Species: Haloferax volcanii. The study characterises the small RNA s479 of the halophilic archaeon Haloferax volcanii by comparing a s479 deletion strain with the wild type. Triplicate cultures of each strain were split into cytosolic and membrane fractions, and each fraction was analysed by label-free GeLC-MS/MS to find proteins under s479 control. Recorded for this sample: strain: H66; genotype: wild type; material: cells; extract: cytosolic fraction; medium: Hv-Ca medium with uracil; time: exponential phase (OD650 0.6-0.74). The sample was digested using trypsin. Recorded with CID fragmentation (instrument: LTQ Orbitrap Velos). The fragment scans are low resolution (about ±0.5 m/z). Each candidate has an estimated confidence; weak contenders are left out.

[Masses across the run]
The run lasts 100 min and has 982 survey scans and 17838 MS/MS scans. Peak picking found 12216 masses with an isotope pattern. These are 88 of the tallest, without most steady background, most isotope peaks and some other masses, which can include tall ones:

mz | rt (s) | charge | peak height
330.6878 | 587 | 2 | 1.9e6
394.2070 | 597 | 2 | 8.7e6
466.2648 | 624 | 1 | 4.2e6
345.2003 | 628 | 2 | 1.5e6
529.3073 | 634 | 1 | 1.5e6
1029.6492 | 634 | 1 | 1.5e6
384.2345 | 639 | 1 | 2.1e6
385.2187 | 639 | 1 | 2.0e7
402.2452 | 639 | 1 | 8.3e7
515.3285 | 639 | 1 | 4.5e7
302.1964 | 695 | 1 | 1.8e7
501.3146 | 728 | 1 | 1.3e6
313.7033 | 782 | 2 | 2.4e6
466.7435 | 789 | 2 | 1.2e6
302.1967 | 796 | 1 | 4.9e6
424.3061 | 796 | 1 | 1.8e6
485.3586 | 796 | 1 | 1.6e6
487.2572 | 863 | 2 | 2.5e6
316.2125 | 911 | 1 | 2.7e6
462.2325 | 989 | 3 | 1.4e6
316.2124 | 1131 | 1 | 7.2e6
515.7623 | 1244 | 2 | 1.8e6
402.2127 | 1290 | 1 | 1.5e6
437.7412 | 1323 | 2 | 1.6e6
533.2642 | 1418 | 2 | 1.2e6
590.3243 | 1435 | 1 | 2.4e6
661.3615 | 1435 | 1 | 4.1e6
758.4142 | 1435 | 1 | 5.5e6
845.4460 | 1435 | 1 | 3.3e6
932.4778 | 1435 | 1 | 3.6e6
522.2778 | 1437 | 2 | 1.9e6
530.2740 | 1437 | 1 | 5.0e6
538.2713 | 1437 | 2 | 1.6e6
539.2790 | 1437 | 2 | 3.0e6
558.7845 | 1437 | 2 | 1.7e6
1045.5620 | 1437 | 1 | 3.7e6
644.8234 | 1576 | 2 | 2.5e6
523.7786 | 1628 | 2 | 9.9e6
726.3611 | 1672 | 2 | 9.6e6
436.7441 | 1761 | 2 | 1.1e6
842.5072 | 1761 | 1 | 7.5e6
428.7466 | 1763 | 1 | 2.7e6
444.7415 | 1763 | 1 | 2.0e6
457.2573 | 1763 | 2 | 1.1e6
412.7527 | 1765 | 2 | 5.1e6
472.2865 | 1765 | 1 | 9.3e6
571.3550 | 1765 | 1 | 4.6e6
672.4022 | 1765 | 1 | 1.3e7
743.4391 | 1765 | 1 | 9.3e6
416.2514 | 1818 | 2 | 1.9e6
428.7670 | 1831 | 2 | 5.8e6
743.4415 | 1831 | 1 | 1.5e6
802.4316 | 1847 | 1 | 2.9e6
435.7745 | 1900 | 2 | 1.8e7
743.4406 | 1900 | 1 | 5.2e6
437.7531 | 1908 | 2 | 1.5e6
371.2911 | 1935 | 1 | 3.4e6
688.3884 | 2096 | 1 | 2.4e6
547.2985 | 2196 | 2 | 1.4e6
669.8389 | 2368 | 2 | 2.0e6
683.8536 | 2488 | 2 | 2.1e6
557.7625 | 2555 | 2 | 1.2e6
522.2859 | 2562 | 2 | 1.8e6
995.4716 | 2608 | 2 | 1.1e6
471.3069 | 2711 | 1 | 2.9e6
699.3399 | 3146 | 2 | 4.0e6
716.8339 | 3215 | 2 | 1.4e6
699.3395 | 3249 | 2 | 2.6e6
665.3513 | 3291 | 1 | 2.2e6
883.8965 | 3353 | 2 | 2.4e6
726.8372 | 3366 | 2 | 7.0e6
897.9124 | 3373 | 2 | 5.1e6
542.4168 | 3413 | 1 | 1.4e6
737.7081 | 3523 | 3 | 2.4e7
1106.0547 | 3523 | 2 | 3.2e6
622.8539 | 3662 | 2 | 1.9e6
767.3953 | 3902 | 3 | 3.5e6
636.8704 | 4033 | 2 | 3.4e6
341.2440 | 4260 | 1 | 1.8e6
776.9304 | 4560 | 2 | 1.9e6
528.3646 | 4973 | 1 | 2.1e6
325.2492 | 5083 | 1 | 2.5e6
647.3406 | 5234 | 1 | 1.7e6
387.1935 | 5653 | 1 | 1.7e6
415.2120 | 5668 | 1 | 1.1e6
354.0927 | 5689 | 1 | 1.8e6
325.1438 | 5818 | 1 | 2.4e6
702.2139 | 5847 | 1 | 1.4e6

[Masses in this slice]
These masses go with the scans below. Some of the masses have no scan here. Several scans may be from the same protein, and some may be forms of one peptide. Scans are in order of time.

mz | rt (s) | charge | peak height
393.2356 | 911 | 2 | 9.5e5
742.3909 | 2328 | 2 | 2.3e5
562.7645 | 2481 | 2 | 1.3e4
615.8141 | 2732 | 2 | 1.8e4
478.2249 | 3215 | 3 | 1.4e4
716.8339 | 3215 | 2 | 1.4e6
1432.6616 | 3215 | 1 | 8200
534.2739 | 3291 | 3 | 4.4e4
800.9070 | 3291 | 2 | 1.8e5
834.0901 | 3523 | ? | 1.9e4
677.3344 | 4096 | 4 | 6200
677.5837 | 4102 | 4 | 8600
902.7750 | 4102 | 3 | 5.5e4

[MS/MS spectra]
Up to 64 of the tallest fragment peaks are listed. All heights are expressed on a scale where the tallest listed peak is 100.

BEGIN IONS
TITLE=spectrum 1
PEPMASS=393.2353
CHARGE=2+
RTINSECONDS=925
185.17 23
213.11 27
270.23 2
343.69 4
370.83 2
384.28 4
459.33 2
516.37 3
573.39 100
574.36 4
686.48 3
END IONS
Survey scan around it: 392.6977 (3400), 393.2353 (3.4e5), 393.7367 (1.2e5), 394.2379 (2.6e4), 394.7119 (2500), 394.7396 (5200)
Fragment matches: y4 at 459.33 | y5 at 516.37 | y6 at 573.39 | y7 at 686.48 | y7^2 at 343.69 | b2 at 213.11 | b3 at 270.23 | a2 at 185.17 | y6 iso1 at 574.36
Peptide: VLGGGQVR (confidence 0.99)
From: Large ribosomal subunit protein uL15 (rpl15, A0A6C0UYD0)

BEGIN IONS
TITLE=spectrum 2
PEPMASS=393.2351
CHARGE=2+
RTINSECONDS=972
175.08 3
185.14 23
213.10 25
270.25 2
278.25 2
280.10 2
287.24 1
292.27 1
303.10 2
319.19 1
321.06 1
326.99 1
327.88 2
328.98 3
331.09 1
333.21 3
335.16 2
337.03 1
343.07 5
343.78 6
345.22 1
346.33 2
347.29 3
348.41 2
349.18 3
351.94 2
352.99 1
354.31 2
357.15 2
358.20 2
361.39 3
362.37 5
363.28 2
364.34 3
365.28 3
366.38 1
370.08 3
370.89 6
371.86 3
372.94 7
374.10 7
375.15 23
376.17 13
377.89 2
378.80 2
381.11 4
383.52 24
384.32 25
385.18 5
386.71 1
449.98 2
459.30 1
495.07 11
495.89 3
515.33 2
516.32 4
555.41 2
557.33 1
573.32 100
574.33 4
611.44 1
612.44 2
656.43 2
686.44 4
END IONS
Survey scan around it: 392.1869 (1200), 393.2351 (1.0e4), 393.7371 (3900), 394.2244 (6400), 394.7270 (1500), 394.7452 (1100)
Same precursor as scan 1. Recurring here: that scan's b2, b3, y5, y6, y7 and y7^2.
Fragment matches: y1 at 175.08 | y5 at 516.32 | y6 at 573.32 | y7 at 686.44 | y7^2 at 343.78 | b2 at 213.10 | b3 at 270.25 | a2 at 185.14 | y6 iso1 at 574.33
Peptide: VLGGGQVR (confidence 0.99)
From: Large ribosomal subunit protein uL15 (rpl15, A0A6C0UYD0)

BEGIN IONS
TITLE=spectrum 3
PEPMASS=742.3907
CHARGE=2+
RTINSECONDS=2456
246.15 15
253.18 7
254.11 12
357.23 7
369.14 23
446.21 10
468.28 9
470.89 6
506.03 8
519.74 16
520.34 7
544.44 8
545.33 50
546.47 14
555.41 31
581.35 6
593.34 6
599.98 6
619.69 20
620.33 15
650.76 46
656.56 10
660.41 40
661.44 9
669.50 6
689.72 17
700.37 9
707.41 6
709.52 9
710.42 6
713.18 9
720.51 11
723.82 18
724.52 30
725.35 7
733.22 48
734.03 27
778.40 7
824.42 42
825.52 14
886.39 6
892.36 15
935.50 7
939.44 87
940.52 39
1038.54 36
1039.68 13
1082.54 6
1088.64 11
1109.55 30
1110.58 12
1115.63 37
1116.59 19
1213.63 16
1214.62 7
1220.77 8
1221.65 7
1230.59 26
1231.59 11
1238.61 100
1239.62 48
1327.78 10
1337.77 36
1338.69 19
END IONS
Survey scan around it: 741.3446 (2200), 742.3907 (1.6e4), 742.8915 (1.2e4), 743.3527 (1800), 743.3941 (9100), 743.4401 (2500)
Fragment matches: y2 at 246.15 | y4 at 446.21 | y5 at 545.33 | y6 at 660.41 | y10 at 1115.63 | y11 at 1230.59 | y12 at 1327.78 | b2 at 254.11 | b3 at 369.14 | b4 at 468.28 | b5 at 581.35 | b6 at 709.52 | b7 at 824.42 | b8 at 939.44 | b9 at 1038.54 | b9^2 at 519.74 | b10 at 1109.55 | b10^2 at 555.41 | b11 at 1238.61 | b12 at 1337.77 | b12^2 at 669.50 | y3-H2O at 357.23 | y8-NH3 at 886.39 | y11-NH3 at 1213.63 | parent-H2O^2 at 733.22 | y5 iso1 at 546.47 | y6 iso1 at 661.44 | b7 iso1 at 825.52 | b8 iso1 at 940.52 | b9 iso1 at 1039.68 | b10 iso1 at 1110.58 | y10 iso1 at 1116.59 | y11-NH3 iso1 at 1214.62 | y11 iso1 at 1231.59 | b11 iso1 at 1239.62 | b12 iso1 at 1338.69
Peptide: RPDVLQDDVAEVK (confidence 0.99)
From: Large ribosomal subunit protein uL15 (rpl15, A0A6C0UYD0)

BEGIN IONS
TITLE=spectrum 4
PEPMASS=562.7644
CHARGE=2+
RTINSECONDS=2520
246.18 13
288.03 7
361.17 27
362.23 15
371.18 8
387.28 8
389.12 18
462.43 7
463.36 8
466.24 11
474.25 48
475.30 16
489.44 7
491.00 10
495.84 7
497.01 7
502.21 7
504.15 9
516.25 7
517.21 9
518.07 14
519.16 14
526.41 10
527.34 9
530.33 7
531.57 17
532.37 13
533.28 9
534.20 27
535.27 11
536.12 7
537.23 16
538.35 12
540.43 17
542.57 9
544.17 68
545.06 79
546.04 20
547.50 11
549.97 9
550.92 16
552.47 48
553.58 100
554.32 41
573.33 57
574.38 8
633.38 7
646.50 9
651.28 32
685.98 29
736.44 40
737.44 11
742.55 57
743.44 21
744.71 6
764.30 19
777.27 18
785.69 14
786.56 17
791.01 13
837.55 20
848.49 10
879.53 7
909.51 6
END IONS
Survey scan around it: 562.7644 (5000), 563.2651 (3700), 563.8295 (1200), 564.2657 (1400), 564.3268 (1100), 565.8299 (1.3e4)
Fragment matches: y2 at 246.18 | y3 at 361.17 | y4 at 474.25 | y5 at 573.33 | y6 at 736.44 | y7 at 837.55 | b3 at 288.03 | b4 at 389.12 | b6 at 651.28 | b7 at 764.30 | b8 at 879.53 | b4-H2O at 371.18 | b5-H2O at 534.20 | b6-H2O at 633.38 | parent-H2O^2 at 553.58 | y4 iso1 at 475.30 | b5-H2O iso1 at 535.27 | y5 iso1 at 574.38 | y6 iso1 at 737.44
Peptide: DGDTYVIDAR (confidence 0.99)
From: Large ribosomal subunit protein uL15 (rpl15, A0A6C0UYD0)

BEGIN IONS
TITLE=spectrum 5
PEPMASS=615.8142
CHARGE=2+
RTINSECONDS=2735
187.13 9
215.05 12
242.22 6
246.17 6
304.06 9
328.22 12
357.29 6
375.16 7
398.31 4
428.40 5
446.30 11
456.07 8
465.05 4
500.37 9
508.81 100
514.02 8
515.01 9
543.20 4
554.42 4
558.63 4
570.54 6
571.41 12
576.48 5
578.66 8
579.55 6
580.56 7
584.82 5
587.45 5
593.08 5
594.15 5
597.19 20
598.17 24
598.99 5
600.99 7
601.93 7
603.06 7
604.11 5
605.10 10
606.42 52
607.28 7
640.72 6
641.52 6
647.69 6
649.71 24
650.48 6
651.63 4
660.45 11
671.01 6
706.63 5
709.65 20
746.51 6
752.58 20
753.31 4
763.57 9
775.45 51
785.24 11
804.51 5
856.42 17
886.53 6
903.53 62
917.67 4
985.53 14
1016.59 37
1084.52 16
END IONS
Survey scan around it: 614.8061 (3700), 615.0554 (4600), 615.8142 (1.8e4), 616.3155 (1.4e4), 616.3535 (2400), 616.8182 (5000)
Against scan 3, the neutral mass is about 253.15 Da lighter. Recurring here: that scan's y2, y4 and y6. Shifted by that mass: scan 3's b4 to 215.05 (b2 here), b5 to 328.22 (b3 here), b7 to 571.41 (b5 here), b10 to 856.42 (b8 here), b11 to 985.53 (b9 here).
Fragment matches: y2 at 246.17 | y3 at 375.16 | y4 at 446.30 | y6 at 660.45 | y7 at 775.45 | y8 at 903.53 | y9 at 1016.59 | y9^2 at 508.81 | b2 at 215.05 | b3 at 328.22 | b5 at 571.41 | b8 at 856.42 | b9 at 985.53 | b10 at 1084.52 | y3-H2O at 357.29 | y8-NH3 at 886.53 | a2 at 187.13 | parent-H2O^2 at 606.42
Peptide: DVLQDDVAEVK (confidence 0.99)
From: Large ribosomal subunit protein uL15 (rpl15, A0A6C0UYD0)

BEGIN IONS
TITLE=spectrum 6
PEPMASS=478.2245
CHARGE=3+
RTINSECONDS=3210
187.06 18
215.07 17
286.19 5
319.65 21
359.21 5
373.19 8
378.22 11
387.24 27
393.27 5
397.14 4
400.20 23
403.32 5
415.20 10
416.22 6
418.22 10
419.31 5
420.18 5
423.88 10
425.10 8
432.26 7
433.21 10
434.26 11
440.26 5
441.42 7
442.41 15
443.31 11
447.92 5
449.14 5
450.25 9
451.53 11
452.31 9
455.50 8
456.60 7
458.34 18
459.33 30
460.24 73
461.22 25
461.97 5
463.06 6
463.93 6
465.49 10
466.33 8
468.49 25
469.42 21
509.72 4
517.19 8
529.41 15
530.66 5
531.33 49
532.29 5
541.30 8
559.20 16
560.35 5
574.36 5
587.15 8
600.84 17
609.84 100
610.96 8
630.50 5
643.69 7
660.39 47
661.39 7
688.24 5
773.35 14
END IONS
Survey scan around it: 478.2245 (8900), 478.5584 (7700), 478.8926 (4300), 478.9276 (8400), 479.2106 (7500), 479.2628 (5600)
Fragment matches: y4 at 460.24 | y5 at 531.33 | y6 at 660.39 | y7^2 at 423.88 | y9^2 at 509.72 | y10^2 at 574.36 | y11^2 at 609.84 | b2 at 215.07 | b3 at 286.19 | b4 at 415.20 | b6 at 587.15 | b7 at 773.35 | b4-H2O at 397.14 | b7-H2O^2 at 378.22 | a2 at 187.06 | b7^2 or a4 at 387.24 | y4 iso1 at 461.22 | y5 iso1 at 532.29 | y6 iso1 at 661.39
Peptide: DVAEDGWEADVVK (confidence 0.99)
From: Large ribosomal subunit protein uL15 (rpl15, A0A6C0UYD0)

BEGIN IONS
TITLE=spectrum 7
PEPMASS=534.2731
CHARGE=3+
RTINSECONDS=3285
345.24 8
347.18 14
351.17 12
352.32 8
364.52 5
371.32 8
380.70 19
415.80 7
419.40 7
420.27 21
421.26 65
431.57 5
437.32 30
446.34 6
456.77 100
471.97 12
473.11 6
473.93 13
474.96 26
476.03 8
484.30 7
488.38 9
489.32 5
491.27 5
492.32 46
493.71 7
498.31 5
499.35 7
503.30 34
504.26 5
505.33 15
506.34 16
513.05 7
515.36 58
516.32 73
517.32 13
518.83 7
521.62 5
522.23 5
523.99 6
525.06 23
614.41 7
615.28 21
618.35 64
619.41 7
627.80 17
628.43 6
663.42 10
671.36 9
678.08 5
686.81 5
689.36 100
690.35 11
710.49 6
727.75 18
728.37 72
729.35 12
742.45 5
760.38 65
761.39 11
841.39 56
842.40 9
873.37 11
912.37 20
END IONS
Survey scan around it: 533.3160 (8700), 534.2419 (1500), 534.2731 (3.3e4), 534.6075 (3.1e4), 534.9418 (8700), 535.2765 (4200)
Fragment matches: y3 at 347.18 | y4 at 446.34 | y5 at 503.30 | y6 at 618.35 | y7 at 689.36 | y8 at 760.38 | y8^2 at 380.70 | y9 at 873.37 | y9^2 at 437.32 | y10^2 at 493.71 | y14^2 at 686.81 | b6 at 615.28 | b7 at 728.37 | b8 at 841.39 | b8^2 at 421.26 | b9 at 912.37 | b9^2 at 456.77 | b10^2 at 492.32 | b13^2 at 627.80 | b14^2 at 663.42 | b15^2 at 727.75 | y7-H2O at 671.36 | y5 iso1 at 504.26 | y6 iso1 at 619.41 | y7 iso1 at 690.35 | b7 iso1 at 729.35 | y8 iso1 at 761.39 | b8 iso1 at 842.40
Peptide: LDEDAALLAADGVAEK (confidence 0.99)
From: Large ribosomal subunit protein uL15 (rpl15, A0A6C0UYD0)

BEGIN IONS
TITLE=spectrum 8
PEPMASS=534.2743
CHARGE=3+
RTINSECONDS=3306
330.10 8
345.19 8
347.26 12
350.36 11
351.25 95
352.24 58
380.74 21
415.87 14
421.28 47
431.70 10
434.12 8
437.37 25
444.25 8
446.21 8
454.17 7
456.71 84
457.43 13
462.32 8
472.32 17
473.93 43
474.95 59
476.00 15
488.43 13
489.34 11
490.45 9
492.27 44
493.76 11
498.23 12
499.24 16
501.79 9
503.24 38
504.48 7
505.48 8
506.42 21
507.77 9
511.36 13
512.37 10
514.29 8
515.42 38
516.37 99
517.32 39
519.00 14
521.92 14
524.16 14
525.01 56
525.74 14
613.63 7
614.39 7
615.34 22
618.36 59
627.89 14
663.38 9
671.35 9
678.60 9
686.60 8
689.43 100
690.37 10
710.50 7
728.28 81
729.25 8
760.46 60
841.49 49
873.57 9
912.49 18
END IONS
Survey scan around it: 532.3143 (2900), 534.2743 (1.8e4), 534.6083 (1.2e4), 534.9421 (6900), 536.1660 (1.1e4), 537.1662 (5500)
Same precursor as scan 7 and at about the same time. Recurring here: scan 7's y5, y6, y7, y8, y8^2, y9, y9^2 and y10^2.
Fragment matches: y3 at 347.26 | y4 at 446.21 | y5 at 503.24 | y6 at 618.36 | y7 at 689.43 | y7^2 at 345.19 | y8 at 760.46 | y8^2 at 380.74 | y9 at 873.57 | y9^2 at 437.37 | y10^2 at 493.76 | b6 at 615.34 | b8 at 841.49 | b8^2 at 421.28 | b9 at 912.49 | b9^2 at 456.71 | b10^2 at 492.27 | b13^2 at 627.89 | b14^2 at 663.38 | y7-H2O at 671.35 | b7-H2O at 710.50 | b15^2 or b7 at 728.28 | y7 iso1 at 690.37
Peptide: LDEDAALLAADGVAEK (confidence 0.99)
From: Large ribosomal subunit protein uL15 (rpl15, A0A6C0UYD0)

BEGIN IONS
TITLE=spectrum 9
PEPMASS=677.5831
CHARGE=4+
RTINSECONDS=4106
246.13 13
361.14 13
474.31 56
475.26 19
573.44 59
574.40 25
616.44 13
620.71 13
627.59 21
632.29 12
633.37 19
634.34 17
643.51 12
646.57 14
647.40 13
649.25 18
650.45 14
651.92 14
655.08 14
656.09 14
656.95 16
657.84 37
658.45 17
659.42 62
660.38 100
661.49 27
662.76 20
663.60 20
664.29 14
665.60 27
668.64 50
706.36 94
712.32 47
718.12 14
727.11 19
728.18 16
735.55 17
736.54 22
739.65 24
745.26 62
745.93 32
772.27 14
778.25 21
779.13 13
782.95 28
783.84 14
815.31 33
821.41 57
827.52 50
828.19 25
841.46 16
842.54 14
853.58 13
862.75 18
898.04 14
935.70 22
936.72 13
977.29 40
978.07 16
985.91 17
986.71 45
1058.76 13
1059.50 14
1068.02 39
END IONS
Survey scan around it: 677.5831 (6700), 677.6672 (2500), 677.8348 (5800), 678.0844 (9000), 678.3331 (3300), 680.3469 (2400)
Fragment matches: y2 at 246.13 | y3 at 361.14 | y4 at 474.31 | y5 at 573.44 | y6 at 736.54 | y13^2 at 727.11 | y16^2 at 862.75 | y17^2 at 898.04 | y19^3 at 660.38 | b8 at 841.46 | b14^2 at 663.60 | b19^2 at 935.70 | b20^2 at 985.91 | b20-H2O^2 at 977.29 | b21-H2O^2 at 1058.76 | y4 iso1 at 475.26 | y5 iso1 at 574.40
Peptide: LDEDAALLAADGVAEKDGDTYVIDAR at M+1 (confidence 0.99)
From: Large ribosomal subunit protein uL15 (rpl15, A0A6C0UYD0)

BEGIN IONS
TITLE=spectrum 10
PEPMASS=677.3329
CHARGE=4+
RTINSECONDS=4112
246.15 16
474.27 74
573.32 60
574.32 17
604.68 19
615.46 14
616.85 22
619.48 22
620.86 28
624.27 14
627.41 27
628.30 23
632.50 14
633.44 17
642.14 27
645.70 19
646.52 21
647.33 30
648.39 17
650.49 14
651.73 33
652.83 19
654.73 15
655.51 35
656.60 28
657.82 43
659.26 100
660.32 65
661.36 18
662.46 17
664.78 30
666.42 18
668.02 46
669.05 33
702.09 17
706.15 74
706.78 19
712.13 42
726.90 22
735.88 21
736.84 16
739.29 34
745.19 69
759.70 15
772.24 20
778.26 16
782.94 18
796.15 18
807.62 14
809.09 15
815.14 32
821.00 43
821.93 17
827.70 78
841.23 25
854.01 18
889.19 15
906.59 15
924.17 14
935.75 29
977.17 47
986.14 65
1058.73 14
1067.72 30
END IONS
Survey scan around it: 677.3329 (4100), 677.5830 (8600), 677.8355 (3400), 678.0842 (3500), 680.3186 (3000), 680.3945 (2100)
Compared with scan 4, the neutral mass is about 1581.79 Da heavier. Recurring here: scan 4's y2, y4 and y5.
Fragment matches: y2 at 246.15 | y4 at 474.27 | y5 at 573.32 | y13^2 at 726.90 | b6 at 615.46 | b19^2 at 935.75 | b20^2 at 986.14 | b21^2 at 1067.72 | b20-H2O^2 at 977.17 | b21-H2O^2 at 1058.73 | y5 iso1 at 574.32
Peptide: LDEDAALLAADGVAEKDGDTYVIDAR (confidence 0.90)
From: Large ribosomal subunit protein uL15 (rpl15, A0A6C0UYD0)

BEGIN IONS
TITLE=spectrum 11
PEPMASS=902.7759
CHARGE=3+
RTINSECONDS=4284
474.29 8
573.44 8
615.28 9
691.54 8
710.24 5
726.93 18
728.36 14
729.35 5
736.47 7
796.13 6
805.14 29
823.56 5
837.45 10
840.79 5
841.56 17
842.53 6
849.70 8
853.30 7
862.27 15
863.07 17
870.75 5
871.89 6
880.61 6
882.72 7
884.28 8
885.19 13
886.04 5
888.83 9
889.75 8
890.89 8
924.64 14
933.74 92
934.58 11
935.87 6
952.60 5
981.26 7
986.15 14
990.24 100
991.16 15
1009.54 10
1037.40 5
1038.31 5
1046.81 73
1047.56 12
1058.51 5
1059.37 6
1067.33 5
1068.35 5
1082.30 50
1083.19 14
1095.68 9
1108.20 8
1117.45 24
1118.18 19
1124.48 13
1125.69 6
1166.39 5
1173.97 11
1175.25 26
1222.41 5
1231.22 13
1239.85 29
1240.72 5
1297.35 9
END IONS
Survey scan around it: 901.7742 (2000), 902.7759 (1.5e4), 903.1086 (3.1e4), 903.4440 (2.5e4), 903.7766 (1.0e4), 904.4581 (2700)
The same neutral mass as scan 10, in a different charge state, but 3 min later. Shared peaks include that scan's b6, b20^2, y4, y5 and y13^2.
Fragment matches: y4 at 474.29 | y5 at 573.44 | y6 at 736.47 | y7 at 837.45 | y8 at 952.60 | y9 at 1009.54 | y10 at 1124.48 | y12^2 at 691.54 | y13^2 at 726.93 | y15^2 at 805.14 | y16^2 at 862.27 | y18^2 at 933.74 | y19^2 at 990.24 | y20^2 at 1046.81 | y21^2 at 1082.30 | y23^2 at 1175.25 | y24^2 at 1239.85 | y25^2 at 1297.35 | b6 at 615.28 | b7 at 728.36 | b8 at 841.56 | b17^2 at 849.70 | b20^2 at 986.15 | b23^2 at 1173.97 | y18-H2O^2 at 924.64 | b22^2 or y22^2 at 1117.45 | b7 iso1 at 729.35 | b8 iso1 at 842.53
Peptide: LDEDAALLAADGVAEKDGDTYVIDAR (confidence 0.99)
From: Large ribosomal subunit protein uL15 (rpl15, A0A6C0UYD0)

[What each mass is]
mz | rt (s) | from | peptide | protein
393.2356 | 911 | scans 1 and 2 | VLGGGQVR | rpl15
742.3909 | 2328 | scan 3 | RPDVLQDDVAEVK | rpl15
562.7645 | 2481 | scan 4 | DGDTYVIDAR | rpl15
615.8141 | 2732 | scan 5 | DVLQDDVAEVK | rpl15
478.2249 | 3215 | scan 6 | DVAEDGWEADVVK | rpl15
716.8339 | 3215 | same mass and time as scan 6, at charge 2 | DVAEDGWEADVVK | rpl15
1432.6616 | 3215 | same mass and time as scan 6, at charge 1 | DVAEDGWEADVVK | rpl15
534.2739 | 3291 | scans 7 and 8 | LDEDAALLAADGVAEK | rpl15
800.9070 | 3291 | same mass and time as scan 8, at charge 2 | LDEDAALLAADGVAEK | rpl15
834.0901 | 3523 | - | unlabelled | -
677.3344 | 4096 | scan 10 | LDEDAALLAADGVAEKDGDTYVIDAR | rpl15
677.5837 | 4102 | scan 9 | LDEDAALLAADGVAEKDGDTYVIDAR at M+1 | rpl15
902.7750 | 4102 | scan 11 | LDEDAALLAADGVAEKDGDTYVIDAR | rpl15

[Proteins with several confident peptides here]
- Scans 1, 2, 3, 4, 5, 6, 7, 8, 9, 10 and 11: 7 peptides of Large ribosomal subunit protein uL15 (rpl15, A0A6C0UYD0). These scans cover residues 54-66 and 70-116 of its 165 residues.